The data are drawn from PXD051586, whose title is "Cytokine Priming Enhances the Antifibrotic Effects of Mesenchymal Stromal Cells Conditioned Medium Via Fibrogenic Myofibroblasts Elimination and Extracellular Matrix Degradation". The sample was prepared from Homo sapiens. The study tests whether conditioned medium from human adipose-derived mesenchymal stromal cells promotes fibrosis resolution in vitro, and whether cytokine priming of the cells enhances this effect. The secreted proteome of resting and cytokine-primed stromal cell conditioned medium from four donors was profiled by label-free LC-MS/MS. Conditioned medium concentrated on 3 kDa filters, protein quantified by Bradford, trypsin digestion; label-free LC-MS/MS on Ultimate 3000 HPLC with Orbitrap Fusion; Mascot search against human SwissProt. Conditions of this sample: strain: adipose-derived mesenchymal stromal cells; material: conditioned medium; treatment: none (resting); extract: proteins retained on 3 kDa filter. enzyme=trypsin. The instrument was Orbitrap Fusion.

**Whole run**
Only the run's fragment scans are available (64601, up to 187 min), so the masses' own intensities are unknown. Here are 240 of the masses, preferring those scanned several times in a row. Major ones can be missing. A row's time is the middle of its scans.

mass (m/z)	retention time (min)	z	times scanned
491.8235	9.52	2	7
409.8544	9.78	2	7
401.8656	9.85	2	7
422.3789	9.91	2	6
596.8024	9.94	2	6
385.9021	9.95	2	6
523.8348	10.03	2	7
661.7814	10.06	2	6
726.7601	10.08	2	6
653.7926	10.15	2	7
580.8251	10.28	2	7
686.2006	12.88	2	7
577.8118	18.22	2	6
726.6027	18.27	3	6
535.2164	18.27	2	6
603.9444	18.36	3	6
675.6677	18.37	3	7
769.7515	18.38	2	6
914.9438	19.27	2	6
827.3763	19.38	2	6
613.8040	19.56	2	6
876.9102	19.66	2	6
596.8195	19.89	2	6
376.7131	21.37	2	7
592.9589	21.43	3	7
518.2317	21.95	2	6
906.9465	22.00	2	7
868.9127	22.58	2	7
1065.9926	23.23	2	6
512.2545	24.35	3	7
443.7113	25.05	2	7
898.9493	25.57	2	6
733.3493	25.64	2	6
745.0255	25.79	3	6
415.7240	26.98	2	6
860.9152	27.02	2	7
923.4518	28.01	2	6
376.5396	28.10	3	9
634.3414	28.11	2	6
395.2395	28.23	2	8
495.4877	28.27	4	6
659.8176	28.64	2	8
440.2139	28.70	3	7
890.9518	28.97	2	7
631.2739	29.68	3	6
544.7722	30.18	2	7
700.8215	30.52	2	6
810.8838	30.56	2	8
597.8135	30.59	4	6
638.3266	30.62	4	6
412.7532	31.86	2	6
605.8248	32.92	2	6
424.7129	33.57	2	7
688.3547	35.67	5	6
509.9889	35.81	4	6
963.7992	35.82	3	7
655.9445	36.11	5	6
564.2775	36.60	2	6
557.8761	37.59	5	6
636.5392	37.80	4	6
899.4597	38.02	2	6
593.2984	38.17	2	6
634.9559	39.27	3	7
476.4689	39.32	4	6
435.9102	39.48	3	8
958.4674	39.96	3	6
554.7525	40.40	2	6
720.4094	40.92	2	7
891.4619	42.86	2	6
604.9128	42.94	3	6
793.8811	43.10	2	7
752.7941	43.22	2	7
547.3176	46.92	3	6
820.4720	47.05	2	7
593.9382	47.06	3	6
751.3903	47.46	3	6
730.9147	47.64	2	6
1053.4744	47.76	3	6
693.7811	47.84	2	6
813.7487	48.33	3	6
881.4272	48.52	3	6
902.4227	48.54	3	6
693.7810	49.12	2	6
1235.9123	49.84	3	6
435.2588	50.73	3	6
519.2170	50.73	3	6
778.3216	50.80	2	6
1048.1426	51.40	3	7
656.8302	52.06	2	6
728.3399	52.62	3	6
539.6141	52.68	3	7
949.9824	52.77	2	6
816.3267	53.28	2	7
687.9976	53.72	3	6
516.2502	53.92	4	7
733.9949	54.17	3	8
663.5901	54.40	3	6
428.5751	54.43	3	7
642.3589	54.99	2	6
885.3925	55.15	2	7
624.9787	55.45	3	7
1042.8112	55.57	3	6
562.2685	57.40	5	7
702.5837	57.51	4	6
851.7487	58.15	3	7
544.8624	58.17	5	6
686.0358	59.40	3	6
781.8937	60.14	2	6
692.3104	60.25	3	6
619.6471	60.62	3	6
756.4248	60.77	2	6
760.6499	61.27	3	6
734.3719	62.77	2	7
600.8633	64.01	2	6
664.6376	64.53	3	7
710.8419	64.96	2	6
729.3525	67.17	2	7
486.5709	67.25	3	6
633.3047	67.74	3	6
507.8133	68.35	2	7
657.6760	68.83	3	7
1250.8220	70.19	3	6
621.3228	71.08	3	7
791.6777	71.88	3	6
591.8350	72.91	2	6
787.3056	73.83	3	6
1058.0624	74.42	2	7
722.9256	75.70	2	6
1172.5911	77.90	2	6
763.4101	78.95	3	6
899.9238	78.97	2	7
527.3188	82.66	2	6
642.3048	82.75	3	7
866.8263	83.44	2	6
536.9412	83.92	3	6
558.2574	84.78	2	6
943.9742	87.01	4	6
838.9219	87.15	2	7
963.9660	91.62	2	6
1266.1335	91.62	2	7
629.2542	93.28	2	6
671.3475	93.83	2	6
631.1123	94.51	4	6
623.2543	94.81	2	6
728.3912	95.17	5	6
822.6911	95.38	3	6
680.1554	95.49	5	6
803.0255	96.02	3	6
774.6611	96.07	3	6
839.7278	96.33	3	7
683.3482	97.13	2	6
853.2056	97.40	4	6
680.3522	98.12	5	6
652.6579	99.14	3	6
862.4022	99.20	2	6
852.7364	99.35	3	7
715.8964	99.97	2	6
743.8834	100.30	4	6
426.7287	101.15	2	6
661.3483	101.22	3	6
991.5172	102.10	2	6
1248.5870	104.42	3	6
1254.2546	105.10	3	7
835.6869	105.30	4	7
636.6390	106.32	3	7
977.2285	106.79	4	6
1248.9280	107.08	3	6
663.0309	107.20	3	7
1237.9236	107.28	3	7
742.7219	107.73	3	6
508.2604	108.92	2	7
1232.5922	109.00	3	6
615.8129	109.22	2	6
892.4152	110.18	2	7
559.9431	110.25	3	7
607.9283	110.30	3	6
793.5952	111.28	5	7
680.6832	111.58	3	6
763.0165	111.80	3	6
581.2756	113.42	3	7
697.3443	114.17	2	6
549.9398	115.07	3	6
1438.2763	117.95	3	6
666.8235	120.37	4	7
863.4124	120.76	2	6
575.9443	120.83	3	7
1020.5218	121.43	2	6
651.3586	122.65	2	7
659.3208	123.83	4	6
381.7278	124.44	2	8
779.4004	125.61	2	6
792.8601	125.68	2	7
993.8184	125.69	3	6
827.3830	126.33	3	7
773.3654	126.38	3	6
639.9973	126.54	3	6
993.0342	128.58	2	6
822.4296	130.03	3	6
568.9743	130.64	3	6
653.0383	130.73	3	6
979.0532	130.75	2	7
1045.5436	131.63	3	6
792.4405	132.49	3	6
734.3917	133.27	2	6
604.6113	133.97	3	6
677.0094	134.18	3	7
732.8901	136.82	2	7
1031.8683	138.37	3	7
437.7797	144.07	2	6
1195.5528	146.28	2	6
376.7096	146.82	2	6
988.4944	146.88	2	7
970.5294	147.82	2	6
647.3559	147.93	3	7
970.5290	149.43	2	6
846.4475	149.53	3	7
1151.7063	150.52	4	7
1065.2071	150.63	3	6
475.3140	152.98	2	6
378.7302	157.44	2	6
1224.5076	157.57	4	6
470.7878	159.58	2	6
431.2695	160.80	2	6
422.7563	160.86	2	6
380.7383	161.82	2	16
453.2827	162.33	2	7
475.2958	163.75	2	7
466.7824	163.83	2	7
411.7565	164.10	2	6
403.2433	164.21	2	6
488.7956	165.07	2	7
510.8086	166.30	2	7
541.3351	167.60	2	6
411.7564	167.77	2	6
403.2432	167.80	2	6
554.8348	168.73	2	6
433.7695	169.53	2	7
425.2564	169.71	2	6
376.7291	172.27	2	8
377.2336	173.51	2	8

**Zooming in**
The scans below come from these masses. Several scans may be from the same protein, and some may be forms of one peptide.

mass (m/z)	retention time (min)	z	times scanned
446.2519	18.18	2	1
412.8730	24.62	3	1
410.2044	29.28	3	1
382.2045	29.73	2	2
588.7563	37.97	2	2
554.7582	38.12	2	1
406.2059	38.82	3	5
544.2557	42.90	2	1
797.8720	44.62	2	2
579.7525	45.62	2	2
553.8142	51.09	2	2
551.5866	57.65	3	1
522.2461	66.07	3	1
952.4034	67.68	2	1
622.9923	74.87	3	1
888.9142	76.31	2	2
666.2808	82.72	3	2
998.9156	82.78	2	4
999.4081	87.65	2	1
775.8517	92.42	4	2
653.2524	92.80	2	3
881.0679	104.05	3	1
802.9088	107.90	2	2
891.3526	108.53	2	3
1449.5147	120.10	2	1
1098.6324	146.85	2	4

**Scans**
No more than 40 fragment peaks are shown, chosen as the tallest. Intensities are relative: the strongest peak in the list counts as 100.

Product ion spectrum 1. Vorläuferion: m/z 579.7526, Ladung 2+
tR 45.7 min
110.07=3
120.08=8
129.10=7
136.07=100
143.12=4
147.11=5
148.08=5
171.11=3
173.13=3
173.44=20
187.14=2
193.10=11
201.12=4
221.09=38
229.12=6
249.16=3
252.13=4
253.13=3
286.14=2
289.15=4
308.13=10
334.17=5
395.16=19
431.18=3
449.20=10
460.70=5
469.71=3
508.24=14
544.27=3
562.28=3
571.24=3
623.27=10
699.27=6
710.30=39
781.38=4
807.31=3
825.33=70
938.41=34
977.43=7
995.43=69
Annotation: 147.11: y1; 308.13: y2; 395.16: y3; 508.24: y4; 623.27: y5; 710.30: y6; 825.33: y7; 938.41: y8; 469.71: y8^2; 995.43: y9; 221.09: b2; 334.17: b3; 449.20: b4; 129.10: y1-18; 977.43: y9-18; 193.10: a2; 143.12: int(GL-28); 171.11: int(GL); 173.13: int(LS-28); 201.12: int(LS); 229.12: int(LD); 286.14: int(GLD); 136.07: imm(Y)
Ranked matches:
#1 YGLDSDLSC(+58.01)K | 0.99

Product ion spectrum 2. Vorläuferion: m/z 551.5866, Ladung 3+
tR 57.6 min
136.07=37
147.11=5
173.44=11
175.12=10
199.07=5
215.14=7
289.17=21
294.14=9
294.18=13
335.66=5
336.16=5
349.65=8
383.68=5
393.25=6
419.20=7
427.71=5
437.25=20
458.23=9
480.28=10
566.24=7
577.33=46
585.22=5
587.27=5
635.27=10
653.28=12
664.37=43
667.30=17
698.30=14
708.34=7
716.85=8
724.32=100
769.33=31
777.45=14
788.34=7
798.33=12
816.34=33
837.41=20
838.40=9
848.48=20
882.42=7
Annotation: 175.12: y1; 437.25: y3; 667.30: y5; 724.32: y6; 837.41: y7; 419.20: y7^2; 566.24: b4; 653.28: b5; 816.34: b6; 635.27: b5-18; 798.33: b6-18; 788.34: a6; 136.07: imm(Y)
Ranked matches:
#1 K(+58.01)TYDSYLGDDYVR | 0.70
#2 another sequence or form | 0.30

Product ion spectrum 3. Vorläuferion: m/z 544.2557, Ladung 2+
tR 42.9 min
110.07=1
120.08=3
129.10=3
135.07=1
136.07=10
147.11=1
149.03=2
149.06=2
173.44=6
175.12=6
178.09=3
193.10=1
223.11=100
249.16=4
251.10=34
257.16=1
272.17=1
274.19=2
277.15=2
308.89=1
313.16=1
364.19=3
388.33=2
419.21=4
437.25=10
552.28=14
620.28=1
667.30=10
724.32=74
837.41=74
Annotation: 175.12: y1; 274.19: y2; 437.25: y3; 552.28: y4; 667.30: y5; 724.32: y6; 837.41: y7; 419.21: y7^2; 251.10: b2; 364.19: b3; 257.16: y2-17; 223.11: a2; 249.16: int(YL-28); 277.15: int(YL); 136.07: imm(Y)
Ranked matches:
#1 SYLGDDYVR | 0.99

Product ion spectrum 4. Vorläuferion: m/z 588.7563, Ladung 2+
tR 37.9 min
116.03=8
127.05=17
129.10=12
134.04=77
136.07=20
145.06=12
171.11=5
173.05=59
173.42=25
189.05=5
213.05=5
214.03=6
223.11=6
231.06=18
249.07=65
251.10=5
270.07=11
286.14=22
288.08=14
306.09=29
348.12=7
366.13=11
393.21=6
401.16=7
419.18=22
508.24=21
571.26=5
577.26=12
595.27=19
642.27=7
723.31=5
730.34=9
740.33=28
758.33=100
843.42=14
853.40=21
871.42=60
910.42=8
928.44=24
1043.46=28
Annotation: 134.04: y1; 249.07: y2; 306.09: y3; 419.18: y4; 393.21: b3; 508.24: b4; 595.27: b5; 758.33: b6; 871.42: b7; 928.44: b8; 1043.46: b9; 116.03: y1-18; 231.06: y2-18; 288.08: y3-18; 401.16: y4-18; 577.26: b5-18; 740.33: b6-18; 853.40: b7-18; 910.42: b8-18; 730.34: a6; 843.42: a7; 145.06: int(GD-28); 171.11: int(LG); 173.05: int(GD); 223.11: int(SY-28); 251.10: int(SY); 286.14: int(LGD); 348.12: int(YDS-18); 366.13: int(YDS); 136.07: imm(Y)
Ranked matches:
#1 KTYDSYLGDD | 0.99

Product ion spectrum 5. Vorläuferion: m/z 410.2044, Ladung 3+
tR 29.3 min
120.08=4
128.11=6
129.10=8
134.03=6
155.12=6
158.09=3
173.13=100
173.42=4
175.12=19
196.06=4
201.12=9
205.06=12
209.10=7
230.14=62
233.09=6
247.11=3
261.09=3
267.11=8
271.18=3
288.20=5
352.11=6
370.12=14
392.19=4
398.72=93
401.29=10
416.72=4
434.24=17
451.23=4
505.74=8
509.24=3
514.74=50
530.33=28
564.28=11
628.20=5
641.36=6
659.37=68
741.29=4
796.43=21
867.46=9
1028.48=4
Annotation: 175.12: y1; 288.20: y2; 401.29: y3; 530.33: y4; 659.37: y5; 796.43: y6; 398.72: y6^2; 867.46: y7; 434.24: y7^2; 1028.48: y8; 514.74: y8^2; 564.28: y9^2; 201.12: b2; 158.09: y1-17; 271.18: y2-17; 641.36: y5-18; 505.74: y8-18^2; 173.13: a2; 209.10: int(AH); 233.09: int(VC(+58.01)-28); 261.09: int(VC(+58.01)); 267.11: int(HE); 370.12: int(C(+58.01)AH); 509.24: int(HEEL)
Ranked matches:
#1 TVC(+58.01)AHEELLR | 0.99

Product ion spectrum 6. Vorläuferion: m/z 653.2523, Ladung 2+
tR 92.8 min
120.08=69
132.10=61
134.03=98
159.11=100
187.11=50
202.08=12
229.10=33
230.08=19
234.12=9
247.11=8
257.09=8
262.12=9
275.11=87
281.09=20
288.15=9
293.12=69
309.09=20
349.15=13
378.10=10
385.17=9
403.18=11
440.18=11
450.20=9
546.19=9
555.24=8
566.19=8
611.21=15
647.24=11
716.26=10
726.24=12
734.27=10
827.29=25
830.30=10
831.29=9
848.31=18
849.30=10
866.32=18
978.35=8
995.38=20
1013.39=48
Annotation: 132.10: y1; 293.12: y2; 440.18: y3; 187.11: b2; 288.15: b3; 403.18: b4; 866.32: b8; 1013.39: b9; 275.11: y2-18; 385.17: b4-18; 546.19: b5-18; 647.24: b6-18; 848.31: b8-18; 849.30: b8-17; 995.38: b9-18; 159.11: a2; 202.08: int(SN); 234.12: int(NF-28); 262.12: int(NF); 281.09: int(FC(+58.01)-28); 309.09: int(FC(+58.01)); 349.15: int(SNF); 378.10: int(TDC(+58.01)); 450.20: int(TSNF); 120.08: imm(F)
Ranked matches:
#1 SVTDC(+58.01)TSNFC(+58.01)L | 0.99

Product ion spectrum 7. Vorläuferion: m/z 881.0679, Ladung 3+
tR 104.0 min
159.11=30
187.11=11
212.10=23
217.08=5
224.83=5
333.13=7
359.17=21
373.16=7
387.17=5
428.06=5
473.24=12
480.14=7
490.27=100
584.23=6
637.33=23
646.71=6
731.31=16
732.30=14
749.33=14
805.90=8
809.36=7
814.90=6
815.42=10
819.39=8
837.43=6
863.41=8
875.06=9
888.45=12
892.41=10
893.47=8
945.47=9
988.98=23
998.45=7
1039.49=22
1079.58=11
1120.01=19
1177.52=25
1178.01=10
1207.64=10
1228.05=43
Annotation: 1079.58: y9; 1207.64: y10; 814.90: y13^2; 888.45: y14^2; 945.47: y15^2; 988.98: y16^2; 1039.49: y17^2; 1120.01: y18^2; 1177.52: y19^2; 1228.05: y20^2; 187.11: b2; 805.90: y13-18^2; 159.11: a2; 875.06: p-18^3; 217.08: int(TD)
Ranked matches:
#1 SVTDC(+58.01)TSNFC(+58.01)LFQSNSKDLLFR | 0.90

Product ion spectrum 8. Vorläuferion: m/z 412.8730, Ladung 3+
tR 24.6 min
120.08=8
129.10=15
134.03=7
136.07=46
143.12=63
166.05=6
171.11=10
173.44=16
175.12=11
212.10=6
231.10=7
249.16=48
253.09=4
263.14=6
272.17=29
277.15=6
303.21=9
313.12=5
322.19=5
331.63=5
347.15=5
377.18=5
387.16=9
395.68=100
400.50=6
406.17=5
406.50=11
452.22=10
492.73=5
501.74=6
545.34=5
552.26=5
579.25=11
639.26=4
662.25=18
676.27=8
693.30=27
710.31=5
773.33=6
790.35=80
Annotation: 303.21: y2; 579.25: y4; 693.30: y5; 347.15: y5^2; 790.35: y6; 395.68: y6^2; 452.22: y7^2; 171.11: b2; 129.10: y1-18; 676.27: y5-17; 773.33: y6-17; 387.16: y6-17^2; 143.12: a2; 212.10: int(PN); 249.16: int(YL-28); 263.14: int(VY); 277.15: int(YL); 136.07: imm(Y)
Ranked matches:
#1 AVYLPNC(+58.01)DRK | 0.99

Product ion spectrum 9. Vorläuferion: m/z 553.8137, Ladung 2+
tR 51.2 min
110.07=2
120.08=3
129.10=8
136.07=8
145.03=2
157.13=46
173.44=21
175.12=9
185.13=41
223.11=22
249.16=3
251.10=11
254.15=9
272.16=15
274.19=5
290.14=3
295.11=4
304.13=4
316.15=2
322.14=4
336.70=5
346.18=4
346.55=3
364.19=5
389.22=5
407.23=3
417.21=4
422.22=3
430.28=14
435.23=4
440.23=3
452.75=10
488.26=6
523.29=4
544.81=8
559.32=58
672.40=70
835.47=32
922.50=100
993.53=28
Annotation: 175.12: y1; 274.19: y2; 430.28: y3; 559.32: y4; 672.40: y5; 336.70: y5^2; 835.47: y6; 922.50: y7; 993.53: y8; 185.13: b2; 272.16: b3; 435.23: b4; 452.75: y7-18^2; 488.26: y8-18^2; 254.15: b3-18; 417.21: b4-18; 157.13: a2; 407.23: a4; 544.81: p-18^2; 223.11: int(SY-28); 251.10: int(SY); 304.13: int(ASY-18); 322.14: int(ASY); 346.18: int(SYL-18); 364.19: int(SYL); 136.07: imm(Y)
Ranked matches:
#1 LASYLEK(+27.99)VR | 0.90

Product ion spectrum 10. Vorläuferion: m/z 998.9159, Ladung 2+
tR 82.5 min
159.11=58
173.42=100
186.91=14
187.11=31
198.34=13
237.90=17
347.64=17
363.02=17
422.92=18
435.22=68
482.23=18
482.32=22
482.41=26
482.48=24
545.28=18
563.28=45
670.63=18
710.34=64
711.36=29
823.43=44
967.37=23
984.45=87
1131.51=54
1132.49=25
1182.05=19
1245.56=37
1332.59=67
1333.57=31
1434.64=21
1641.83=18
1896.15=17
Relative to scan 7, the neutral mass is about 644.36 Da lighter. Recurring here: scan 7's b2. Shifted by that mass: that scan's y9 to 435.22 (y4 here), y10 to 563.28 (y5 here).
Annotation: 435.22: y4; 563.28: y5; 710.34: y6; 823.43: y7; 984.45: y8; 1131.51: y9; 1245.56: y10; 1332.59: y11; 187.11: b2; 159.11: a2
Ranked matches:
#1 SVTDC(+58.01)TSNFC(+58.01)LFQSNSK | 0.99

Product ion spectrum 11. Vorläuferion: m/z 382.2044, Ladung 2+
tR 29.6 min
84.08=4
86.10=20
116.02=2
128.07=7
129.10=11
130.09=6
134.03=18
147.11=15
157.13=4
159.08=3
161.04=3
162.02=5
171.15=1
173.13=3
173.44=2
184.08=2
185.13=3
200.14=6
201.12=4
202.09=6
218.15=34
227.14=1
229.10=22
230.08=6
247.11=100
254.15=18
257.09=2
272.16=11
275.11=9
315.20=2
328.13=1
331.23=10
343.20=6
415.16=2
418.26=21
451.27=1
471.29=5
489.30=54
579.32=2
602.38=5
Annotation: 147.11: y1; 218.15: y2; 331.23: y3; 418.26: y4; 489.30: y5; 602.38: y6; 275.11: b2; 129.10: y1-18; 130.09: y1-17; 200.14: y2-18; 201.12: y2-17; 471.29: y5-18; 257.09: b2-18; 328.13: b3-18; 415.16: b4-18; 134.03: a1; 247.11: a2; 157.13: int(LA-28); 159.08: int(AS); 185.13: int(LA); 254.15: int(LAS-18); 272.16: int(LAS); 343.20: int(ASIA); 84.08: imm(K-17); 86.10: imm(L/I)
Ranked matches:
#1 C(+58.01)LASIAK | 0.99

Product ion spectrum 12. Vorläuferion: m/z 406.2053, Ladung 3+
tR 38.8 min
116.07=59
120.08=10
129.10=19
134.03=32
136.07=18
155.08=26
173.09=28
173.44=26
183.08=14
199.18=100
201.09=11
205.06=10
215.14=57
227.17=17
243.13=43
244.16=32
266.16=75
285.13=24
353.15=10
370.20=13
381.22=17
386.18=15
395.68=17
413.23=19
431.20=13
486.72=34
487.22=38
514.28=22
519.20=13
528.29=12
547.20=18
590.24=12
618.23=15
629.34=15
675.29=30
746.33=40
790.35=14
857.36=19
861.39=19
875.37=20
Annotation: 116.07: y1; 244.16: y2; 381.22: y3; 528.29: y4; 629.34: y5; 790.35: y6; 395.68: y6^2; 861.39: y7; 431.20: y7^2; 227.17: b2; 486.72: y8-18^2; 199.18: a2; 386.18: int(TFH); 413.23: int(FHK); 514.28: int(TFHK); 547.20: int(C(+58.01)TFH); 120.08: imm(F); 487.22: y8-18^2+i
Ranked matches:
#1 LLEAC(+58.01)TFHKP | 0.99

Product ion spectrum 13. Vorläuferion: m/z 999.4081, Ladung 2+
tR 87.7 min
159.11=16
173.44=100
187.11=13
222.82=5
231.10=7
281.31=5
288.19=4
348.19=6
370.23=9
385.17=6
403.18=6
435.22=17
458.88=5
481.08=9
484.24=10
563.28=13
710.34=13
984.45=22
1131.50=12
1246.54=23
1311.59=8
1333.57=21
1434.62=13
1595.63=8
Against scan 10, this peptide measures about 0.98 Da heavier. Recurring here: that scan's b2, y4, y5, y6, y8 and y9. Shifted by that mass: that scan's y10 to 1246.54, y11 to 1333.57.
Annotation: 348.19: y3; 435.22: y4; 563.28: y5; 710.34: y6; 984.45: y8; 1131.50: y9; 1246.54: y10; 1333.57: y11; 1434.62: y12; 1595.63: y13; 187.11: b2; 403.18: b4; 385.17: b4-18; 159.11: a2
Ranked matches:
#1 SVTDC(+58.01)TSN(+0.98)FC(+58.01)LFQSNSK | 0.99

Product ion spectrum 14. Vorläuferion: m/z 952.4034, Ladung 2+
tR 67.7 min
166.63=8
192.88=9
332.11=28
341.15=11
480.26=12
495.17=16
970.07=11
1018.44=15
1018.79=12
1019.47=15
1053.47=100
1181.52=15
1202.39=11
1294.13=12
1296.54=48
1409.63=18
Annotation: 1053.47: y8; 1181.52: y9; 1296.54: y10; 1409.63: y11; 332.11: b3; 495.17: b4; 341.15: int(DQP)
Ranked matches:
#1 TDDYLDQPC(+58.01)YETINR | 0.90

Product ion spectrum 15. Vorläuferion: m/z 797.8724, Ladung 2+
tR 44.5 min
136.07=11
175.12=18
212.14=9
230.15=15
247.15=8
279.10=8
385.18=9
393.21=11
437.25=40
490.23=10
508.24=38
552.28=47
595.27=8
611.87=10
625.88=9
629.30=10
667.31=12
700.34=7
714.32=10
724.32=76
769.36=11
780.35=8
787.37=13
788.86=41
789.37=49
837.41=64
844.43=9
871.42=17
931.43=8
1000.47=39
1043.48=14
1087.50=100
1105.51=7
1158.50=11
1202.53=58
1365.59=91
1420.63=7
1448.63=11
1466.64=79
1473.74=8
Relative to scan 4, the neutral mass is about 418.23 Da heavier. Shared peaks include scan 4's b3, b4, b5 and b7. Moved by the same mass: that scan's y1 to 552.28 (y4 here), y3 to 724.32 (y6 here), y4 to 837.41 (y7 here).
Annotation: 175.12: y1; 437.25: y3; 552.28: y4; 724.32: y6; 837.41: y7; 1000.47: y8; 1087.50: y9; 1202.53: y10; 1365.59: y11; 1466.64: y12; 230.15: b2; 393.21: b3; 508.24: b4; 595.27: b5; 871.42: b7; 1158.50: b10; 1420.63: b12; 1448.63: y12-18; 212.14: b2-18; 490.23: b4-18; 788.86: p-18^2; 279.10: int(YD); 136.07: imm(Y); 789.37: p-18^2+i
Ranked matches:
#1 KTYDSYLGDDYVR | 0.99

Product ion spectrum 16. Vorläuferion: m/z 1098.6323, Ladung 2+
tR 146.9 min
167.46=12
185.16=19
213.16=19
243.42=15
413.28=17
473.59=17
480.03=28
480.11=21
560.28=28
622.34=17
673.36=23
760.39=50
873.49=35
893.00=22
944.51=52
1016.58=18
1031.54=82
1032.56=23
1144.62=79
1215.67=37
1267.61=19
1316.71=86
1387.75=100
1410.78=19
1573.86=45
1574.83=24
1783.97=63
Annotation: 560.28: y5; 673.36: y6; 760.39: y7; 873.49: y8; 944.51: y9; 1031.54: y10; 1144.62: y11; 1215.67: y12; 1316.71: y13; 1387.75: y14; 1573.86: y16; 1783.97: y18; 213.16: b2; 413.28: b4; 185.16: a2
Ranked matches:
#1 VLLSPLSVATALSALSLGAEQR | 0.99

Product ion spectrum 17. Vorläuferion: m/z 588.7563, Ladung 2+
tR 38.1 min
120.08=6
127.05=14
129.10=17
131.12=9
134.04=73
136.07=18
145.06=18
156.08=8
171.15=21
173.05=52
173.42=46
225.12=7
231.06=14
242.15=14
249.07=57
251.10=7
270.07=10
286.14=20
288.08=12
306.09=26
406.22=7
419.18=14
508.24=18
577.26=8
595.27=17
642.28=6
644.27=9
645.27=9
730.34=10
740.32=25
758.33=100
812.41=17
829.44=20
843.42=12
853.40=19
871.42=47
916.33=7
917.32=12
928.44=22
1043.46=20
Same precursor as scan 4 and at about the same time. Recurring here: scan 4's b6, b7, b8, b9, y1, y2, y3 and y4.
Annotation: 134.04: y1; 249.07: y2; 306.09: y3; 419.18: y4; 508.24: b4; 595.27: b5; 758.33: b6; 871.42: b7; 928.44: b8; 1043.46: b9; 231.06: y2-18; 288.08: y3-18; 577.26: b5-18; 740.32: b6-18; 853.40: b7-18; 730.34: a6; 843.42: a7; 145.06: int(GD-28); 173.05: int(GD); 251.10: int(SY); 286.14: int(LGD); 136.07: imm(Y)
Ranked matches:
#1 KTYDSYLGDD | 0.99

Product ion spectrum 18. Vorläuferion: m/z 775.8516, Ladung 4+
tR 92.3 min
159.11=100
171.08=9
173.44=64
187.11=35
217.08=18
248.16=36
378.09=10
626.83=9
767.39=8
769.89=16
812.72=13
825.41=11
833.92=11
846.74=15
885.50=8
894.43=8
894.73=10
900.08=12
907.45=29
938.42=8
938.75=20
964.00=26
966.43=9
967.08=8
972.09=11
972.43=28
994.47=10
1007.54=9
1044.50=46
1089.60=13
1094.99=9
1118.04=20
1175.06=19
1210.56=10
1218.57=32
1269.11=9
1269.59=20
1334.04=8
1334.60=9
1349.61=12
Compared with scan 7, the neutral mass is about 459.20 Da heavier. Recurring here: that scan's b2. Moved by the same mass, divided by the ion's charge: scan 7's y13^2 to 1044.50 (y17^2 here), y14^2 to 1118.04 (y18^2 here), y15^2 to 1175.06 (y19^2 here), y16^2 to 1218.57 (y20^2 here), y17^2 to 1269.11 (y21^2 here).
Annotation: 248.16: y2; 1007.54: y8; 769.89: y13^2; 833.92: y14^2; 907.45: y15^2; 964.00: y16^2; 1044.50: y17^2; 1118.04: y18^2; 1175.06: y19^2; 1218.57: y20^2; 812.72: y20^3; 1269.11: y21^2; 1349.61: y22^2; 900.08: y22^3; 938.42: y23^3; 972.09: y24^3; 187.11: b2; 825.41: y14-17^2; 159.11: a2; 217.08: int(TD); 378.09: int(TDC(+58.01)); 938.75: y23^3+i; 972.43: y24^3+i
Ranked matches:
#1 SVTDC(+58.01)TSNFC(+58.01)LFQSNSKDLLFRDDTK | 0.99

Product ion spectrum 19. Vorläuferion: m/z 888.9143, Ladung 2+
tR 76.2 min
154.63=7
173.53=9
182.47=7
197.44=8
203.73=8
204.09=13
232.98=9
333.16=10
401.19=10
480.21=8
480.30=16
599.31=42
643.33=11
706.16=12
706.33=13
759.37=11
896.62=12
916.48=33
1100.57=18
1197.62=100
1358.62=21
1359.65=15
Annotation: 916.48: y8; 1100.57: y10; 1197.62: y11; 599.31: y11^2; 1358.62: y12; 401.19: b4-18
Ranked matches:
#1 ALSM(+15.99)C(+58.01)PPSPLGC(+58.01)ELVK | 0.90

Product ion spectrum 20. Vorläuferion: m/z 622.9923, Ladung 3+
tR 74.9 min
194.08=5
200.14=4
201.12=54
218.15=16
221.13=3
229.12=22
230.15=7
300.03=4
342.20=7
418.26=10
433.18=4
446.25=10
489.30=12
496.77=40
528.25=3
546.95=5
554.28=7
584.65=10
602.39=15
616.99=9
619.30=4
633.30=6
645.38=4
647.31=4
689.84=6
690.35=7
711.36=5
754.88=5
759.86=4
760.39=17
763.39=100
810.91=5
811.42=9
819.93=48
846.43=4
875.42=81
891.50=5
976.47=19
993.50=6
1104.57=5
Relative to scan 11, the neutral mass is about 1103.56 Da heavier. Shared peaks include that scan's y2, y4, y5 and y6.
Annotation: 218.15: y2; 418.26: y4; 489.30: y5; 602.39: y6; 763.39: y7; 891.50: y8; 446.25: y8^2; 496.77: y9^2; 554.28: y10^2; 819.93: y14^2; 546.95: y14^3; 584.65: y15^3; 229.12: b2; 342.20: b3; 645.38: b5; 760.39: b6; 875.42: b7; 976.47: b8; 1104.57: b9; 633.30: b10^2; 689.84: b11^2; 200.14: y2-18; 754.88: y13-17^2; 810.91: y14-18^2; 811.42: y14-17^2; 759.86: b13-18^2; 201.12: a2; 616.99: p-18^3; 230.15: int(TK)
Ranked matches:
#1 DLLFRDDTKC(+58.01)LASIAK | 0.99

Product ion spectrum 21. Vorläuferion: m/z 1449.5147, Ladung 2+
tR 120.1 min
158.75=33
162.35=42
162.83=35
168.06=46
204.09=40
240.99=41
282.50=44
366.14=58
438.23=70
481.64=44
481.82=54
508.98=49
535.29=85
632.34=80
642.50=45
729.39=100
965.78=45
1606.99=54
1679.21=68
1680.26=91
Annotation: none
Ranked matches: no peptide assigned

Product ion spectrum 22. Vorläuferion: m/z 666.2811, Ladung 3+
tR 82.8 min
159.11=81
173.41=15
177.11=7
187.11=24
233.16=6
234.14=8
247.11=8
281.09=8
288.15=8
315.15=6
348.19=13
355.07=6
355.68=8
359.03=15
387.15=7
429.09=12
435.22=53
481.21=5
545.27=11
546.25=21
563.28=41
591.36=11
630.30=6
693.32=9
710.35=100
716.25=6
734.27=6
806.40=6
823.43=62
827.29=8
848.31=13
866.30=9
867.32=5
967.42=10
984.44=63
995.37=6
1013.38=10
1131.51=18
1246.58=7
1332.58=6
Same neutral mass as scan 10, at another charge and at about the same time. The peaks in common include scan 10's b2, y4, y5, y6, y7, y8, y9 and y11.
Annotation: 234.14: y2; 348.19: y3; 435.22: y4; 563.28: y5; 710.35: y6; 355.68: y6^2; 823.43: y7; 984.44: y8; 1131.51: y9; 1332.58: y11; 187.11: b2; 288.15: b3; 866.30: b8; 1013.38: b9; 545.27: y5-18; 546.25: y5-17; 693.32: y6-17; 806.40: y7-17; 967.42: y8-17; 734.27: b7-18; 848.31: b8-18; 995.37: b9-18; 159.11: a2
Ranked matches:
#1 SVTDC(+58.01)TSNFC(+58.01)LFQSNSK | 0.99

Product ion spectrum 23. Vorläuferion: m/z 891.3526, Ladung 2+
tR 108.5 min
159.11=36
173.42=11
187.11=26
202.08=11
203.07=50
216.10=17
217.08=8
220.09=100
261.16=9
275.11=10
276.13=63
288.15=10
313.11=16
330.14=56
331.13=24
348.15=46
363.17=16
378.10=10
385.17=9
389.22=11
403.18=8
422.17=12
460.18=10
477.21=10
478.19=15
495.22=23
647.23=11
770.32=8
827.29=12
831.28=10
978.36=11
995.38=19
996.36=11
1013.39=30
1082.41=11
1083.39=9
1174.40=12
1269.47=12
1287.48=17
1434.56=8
Against scan 10, the neutral mass is about 215.13 Da lighter. The peaks in common include scan 10's b2. Moved by the same mass: that scan's y4 to 220.09 (y2 here), y5 to 348.15 (y3 here), y6 to 495.22 (y4 here).
Annotation: 220.09: y2; 348.15: y3; 495.22: y4; 187.11: b2; 288.15: b3; 403.18: b4; 1013.39: b9; 1174.40: b10; 1287.48: b11; 1434.56: b12; 202.08: y2-18; 203.07: y2-17; 330.14: y3-18; 331.13: y3-17; 477.21: y4-18; 478.19: y4-17; 385.17: b4-18; 647.23: b6-18; 995.38: b9-18; 996.36: b9-17; 1269.47: b11-18; 159.11: a2; 216.10: int(QS); 217.08: int(TD); 261.16: int(LF); 275.11: int(C(+58.01)L); 276.13: int(FQ); 363.17: int(FQS); 378.10: int(TDC(+58.01)); 389.22: int(LFQ); 422.17: int(FC(+58.01)L)
Ranked matches:
#1 SVTDC(+58.01)TSNFC(+58.01)LFQSN | 0.99

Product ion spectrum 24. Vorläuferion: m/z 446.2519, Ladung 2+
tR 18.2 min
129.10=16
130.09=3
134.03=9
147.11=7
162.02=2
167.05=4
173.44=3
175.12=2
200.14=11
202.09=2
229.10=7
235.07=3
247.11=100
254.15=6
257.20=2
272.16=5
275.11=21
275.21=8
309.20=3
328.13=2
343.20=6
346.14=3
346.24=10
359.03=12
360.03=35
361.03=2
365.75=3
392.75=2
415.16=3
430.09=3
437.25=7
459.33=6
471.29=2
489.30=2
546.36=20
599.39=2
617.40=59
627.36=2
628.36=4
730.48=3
Against scan 11, this peptide measures about 128.09 Da heavier. Shared peaks include that scan's b2 and y1. Moved by the same mass: scan 11's y2 to 346.24 (y3 here), y3 to 459.33 (y4 here), y4 to 546.36 (y5 here), y5 to 617.40 (y6 here), y6 to 730.48 (y7 here).
Annotation: 147.11: y1; 275.21: y2; 346.24: y3; 459.33: y4; 546.36: y5; 617.40: y6; 309.20: y6^2; 730.48: y7; 365.75: y7^2; 275.11: b2; 346.14: b3; 129.10: y1-18; 130.09: y1-17; 257.20: y2-18; 599.39: y6-18; 328.13: b3-18; 415.16: b4-18; 134.03: a1; 247.11: a2; 437.25: p-18^2; 200.14: int(AK); 254.15: int(LAS-18); 272.16: int(LAS); 343.20: int(ASIA)
Ranked matches:
#1 C(+58.01)LASIAKK | 0.99

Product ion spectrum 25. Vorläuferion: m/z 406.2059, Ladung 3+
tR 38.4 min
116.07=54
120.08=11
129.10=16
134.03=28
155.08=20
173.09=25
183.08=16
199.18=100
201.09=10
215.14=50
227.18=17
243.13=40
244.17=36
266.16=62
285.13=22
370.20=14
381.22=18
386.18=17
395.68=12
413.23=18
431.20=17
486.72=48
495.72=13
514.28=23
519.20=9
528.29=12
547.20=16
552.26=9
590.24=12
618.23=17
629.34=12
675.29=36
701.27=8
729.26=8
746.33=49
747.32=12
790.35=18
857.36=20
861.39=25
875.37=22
Same precursor as scan 12 and at about the same time. Recurring here: scan 12's y2, y3, y4, y5, y6, y6^2, y7 and y7^2.
Annotation: 116.07: y1; 244.17: y2; 381.22: y3; 528.29: y4; 629.34: y5; 790.35: y6; 395.68: y6^2; 861.39: y7; 431.20: y7^2; 495.72: y8^2; 552.26: y9^2; 227.18: b2; 486.72: y8-18^2; 199.18: a2; 173.09: int(EA-28); 183.08: int(EA-18); 201.09: int(EA); 215.14: int(LE-28); 243.13: int(LE); 266.16: int(HK); 285.13: int(FH); 386.18: int(TFH); 413.23: int(FHK); 514.28: int(TFHK); 547.20: int(C(+58.01)TFH); 120.08: imm(F)
Ranked matches:
#1 LLEAC(+58.01)TFHKP | 0.99

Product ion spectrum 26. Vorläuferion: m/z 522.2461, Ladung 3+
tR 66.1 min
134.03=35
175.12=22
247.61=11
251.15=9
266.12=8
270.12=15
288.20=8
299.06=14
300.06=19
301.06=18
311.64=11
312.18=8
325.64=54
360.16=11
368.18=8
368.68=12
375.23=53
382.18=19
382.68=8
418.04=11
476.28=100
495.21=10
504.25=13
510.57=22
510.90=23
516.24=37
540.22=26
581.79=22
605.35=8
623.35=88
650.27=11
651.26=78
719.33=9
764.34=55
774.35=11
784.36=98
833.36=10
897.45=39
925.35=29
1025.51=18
Annotation: 175.12: y1; 288.20: y2; 375.23: y3; 476.28: y4; 623.35: y5; 312.18: y5^2; 784.36: y6; 897.45: y7; 1025.51: y8; 581.79: y9^2; 540.22: b4; 504.25: y8-18^2; 650.27: b5-18; 651.26: b5-17; 325.64: b5-18^2; 764.34: b6-17; 382.18: b6-18^2; 382.68: b6-17^2; 925.35: b7-17; 516.24: p-18^3; 251.15: int(IH); 266.12: int(HQ)
Ranked matches:
#1 QC(+58.01)IHQLC(+58.01)FTSLR | 0.99

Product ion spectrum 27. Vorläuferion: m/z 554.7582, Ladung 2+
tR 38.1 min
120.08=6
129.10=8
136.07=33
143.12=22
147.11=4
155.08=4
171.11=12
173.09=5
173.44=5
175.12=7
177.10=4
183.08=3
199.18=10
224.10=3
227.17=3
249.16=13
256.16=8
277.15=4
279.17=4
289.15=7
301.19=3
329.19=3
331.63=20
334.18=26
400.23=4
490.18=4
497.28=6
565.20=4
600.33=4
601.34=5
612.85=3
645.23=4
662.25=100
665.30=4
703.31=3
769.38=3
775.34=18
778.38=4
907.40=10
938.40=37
Compared with scan 8, the neutral mass is about 128.10 Da lighter. The peaks in common include scan 8's b2. Shifted by that mass, divided by the ion's charge: that scan's y2 to 175.12 (y1 here), y5 to 565.20 (y4 here), y6 to 662.25 (y5 here), y6^2 to 331.63 (y5^2 here).
Annotation: 175.12: y1; 565.20: y4; 662.25: y5; 331.63: y5^2; 775.34: y6; 938.40: y7; 171.11: b2; 334.18: b3; 645.23: y5-17; 143.12: a2; 249.16: int(YL-28); 277.15: int(YL); 136.07: imm(Y)
Ranked matches:
#1 AVYLPNC(+58.01)DR | 0.99

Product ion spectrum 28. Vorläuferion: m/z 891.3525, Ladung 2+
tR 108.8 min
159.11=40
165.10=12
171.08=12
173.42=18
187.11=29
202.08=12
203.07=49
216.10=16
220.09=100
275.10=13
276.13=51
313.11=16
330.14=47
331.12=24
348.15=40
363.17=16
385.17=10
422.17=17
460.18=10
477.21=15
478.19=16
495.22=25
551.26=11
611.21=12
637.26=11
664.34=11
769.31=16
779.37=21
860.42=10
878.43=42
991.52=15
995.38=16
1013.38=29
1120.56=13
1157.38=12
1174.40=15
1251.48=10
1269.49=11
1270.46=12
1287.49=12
Same precursor as scan 23 and at about the same time. Recurring here: scan 23's b2, b9, b10, b11, y2, y3 and y4.
Annotation: 220.09: y2; 348.15: y3; 495.22: y4; 769.31: y6; 187.11: b2; 1013.38: b9; 1174.40: b10; 1287.49: b11; 202.08: y2-18; 203.07: y2-17; 330.14: y3-18; 331.12: y3-17; 477.21: y4-18; 478.19: y4-17; 385.17: b4-18; 995.38: b9-18; 1157.38: b10-17; 1269.49: b11-18; 1270.46: b11-17; 159.11: a2; 216.10: int(QS); 275.10: int(C(+58.01)L); 276.13: int(FQ); 363.17: int(FQS); 422.17: int(FC(+58.01)L)
Ranked matches:
#1 SVTDC(+58.01)TSNFC(+58.01)LFQSN | 0.90

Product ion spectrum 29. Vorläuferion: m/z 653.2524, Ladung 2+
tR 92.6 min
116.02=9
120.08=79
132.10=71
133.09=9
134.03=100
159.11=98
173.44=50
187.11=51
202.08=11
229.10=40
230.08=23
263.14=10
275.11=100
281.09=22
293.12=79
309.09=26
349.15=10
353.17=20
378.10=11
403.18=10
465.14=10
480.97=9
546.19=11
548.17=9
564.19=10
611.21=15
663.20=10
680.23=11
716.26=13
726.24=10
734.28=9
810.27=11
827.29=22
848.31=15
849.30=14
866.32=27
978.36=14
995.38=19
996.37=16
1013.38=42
The same precursor as scan 6 and at about the same time. Shared peaks include scan 6's b2, b4, b8, b9, y1 and y2.
Annotation: 132.10: y1; 293.12: y2; 187.11: b2; 403.18: b4; 564.19: b5; 866.32: b8; 1013.38: b9; 275.11: y2-18; 546.19: b5-18; 848.31: b8-18; 849.30: b8-17; 995.38: b9-18; 159.11: a2; 202.08: int(SN); 281.09: int(FC(+58.01)-28); 309.09: int(FC(+58.01)); 349.15: int(SNF); 378.10: int(TDC(+58.01)); 120.08: imm(F)
Ranked matches:
#1 SVTDC(+58.01)TSNFC(+58.01)L | 0.99

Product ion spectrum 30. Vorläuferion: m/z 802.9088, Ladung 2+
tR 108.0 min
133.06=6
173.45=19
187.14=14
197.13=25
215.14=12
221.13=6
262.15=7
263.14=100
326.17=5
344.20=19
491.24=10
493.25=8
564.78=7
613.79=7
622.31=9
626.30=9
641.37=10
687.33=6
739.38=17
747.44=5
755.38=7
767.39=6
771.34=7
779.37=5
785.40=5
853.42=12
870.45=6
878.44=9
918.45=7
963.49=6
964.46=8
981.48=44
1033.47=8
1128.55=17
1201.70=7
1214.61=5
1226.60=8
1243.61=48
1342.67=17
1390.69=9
Annotation: 263.14: y2; 755.38: y6; 918.45: y7; 1033.47: y8; 1243.61: y10; 622.31: y10^2; 1390.69: y11; 215.14: b2; 1214.61: b10; 1342.67: b11; 1128.55: y9-18; 564.78: y9-18^2; 1226.60: y10-17; 613.79: y10-17^2; 687.33: y11-17^2; 197.13: b2-18; 344.20: b3-18; 187.14: a2; 326.17: int(PLD); 493.25: int(HLNQ); 626.30: int(PLDYH); 739.38: int(PLDYHL)
Ranked matches:
#1 LTFPLDYHLNQPF | 0.99

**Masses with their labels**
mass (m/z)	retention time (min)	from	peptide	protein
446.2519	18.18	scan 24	C(+58.01)LASIAKK	TF of Bos taurus, a contaminant
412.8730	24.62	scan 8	AVYLPNC(+58.01)DRK	IGFBP5
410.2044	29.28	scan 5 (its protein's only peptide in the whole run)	TVC(+58.01)AHEELLR	MFAP2 (rests on one peptide)
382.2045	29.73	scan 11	C(+58.01)LASIAK	TF of Bos taurus, a contaminant
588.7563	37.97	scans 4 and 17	KTYDSYLGDD	TF of Bos taurus, a contaminant
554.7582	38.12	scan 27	AVYLPNC(+58.01)DR	IGFBP5
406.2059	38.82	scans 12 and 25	LLEAC(+58.01)TFHKP	TF of Bos taurus, a contaminant
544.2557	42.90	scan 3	SYLGDDYVR	TF of Bos taurus, a contaminant
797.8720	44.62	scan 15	KTYDSYLGDDYVR	TF of Bos taurus, a contaminant
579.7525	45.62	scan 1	YGLDSDLSC(+58.01)K	SERPINF1
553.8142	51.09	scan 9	LASYLEK(+27.99)VR	-
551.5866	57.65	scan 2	K(+58.01)TYDSYLGDDYVR (uncertain)	TF of Bos taurus, a contaminant, if the peptide is right
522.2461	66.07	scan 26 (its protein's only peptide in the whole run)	QC(+58.01)IHQLC(+58.01)FTSLR	MFAP5 (rests on one peptide)
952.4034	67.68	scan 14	TDDYLDQPC(+58.01)YETINR	GDI2
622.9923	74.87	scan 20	DLLFRDDTKC(+58.01)LASIAK	TF of Bos taurus, a contaminant
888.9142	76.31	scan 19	ALSM(+15.99)C(+58.01)PPSPLGC(+58.01)ELVK	IGFBP5
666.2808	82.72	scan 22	SVTDC(+58.01)TSNFC(+58.01)LFQSNSK	TF of Bos taurus, a contaminant
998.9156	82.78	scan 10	SVTDC(+58.01)TSNFC(+58.01)LFQSNSK	TF of Bos taurus, a contaminant
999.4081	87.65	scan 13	SVTDC(+58.01)TSN(+0.98)FC(+58.01)LFQSNSK	TF of Bos taurus, a contaminant
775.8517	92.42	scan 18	SVTDC(+58.01)TSNFC(+58.01)LFQSNSKDLLFRDDTK	TF of Bos taurus, a contaminant
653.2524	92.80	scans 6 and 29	SVTDC(+58.01)TSNFC(+58.01)L	TF of Bos taurus, a contaminant
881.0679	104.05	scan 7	SVTDC(+58.01)TSNFC(+58.01)LFQSNSKDLLFR	TF of Bos taurus, a contaminant
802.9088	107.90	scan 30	LTFPLDYHLNQPF	SERPINF1
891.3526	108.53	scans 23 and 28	SVTDC(+58.01)TSNFC(+58.01)LFQSN	TF of Bos taurus, a contaminant
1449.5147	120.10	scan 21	unassigned	-
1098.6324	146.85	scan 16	VLLSPLSVATALSALSLGAEQR	SERPINF1

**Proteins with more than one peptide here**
- Scans 1, 16 and 30: 3 peptides of Pigment epithelium-derived factor (SERPINF1, P36955). These scans cover residues 78-99, 253-262 and 382-394 of its 418 residues.
- Scans 3, 4, 6, 7, 10, 11, 12, 13, 15, 17, 18, 20, 22, 23, 24, 25, 28 and 29: 12 peptides of Serotransferrin (TF, Q29443, Bos taurus), a common contaminant. These scans cover residues 637-682 and 695-704 of its 704 residues. Scan 2 may belong here too.
- Scans 8, 19 and 27: 3 peptides of Insulin-like growth factor-binding protein 5 (IGFBP5, P24593). These scans cover residues 34-49 and 213-222 of its 272 residues.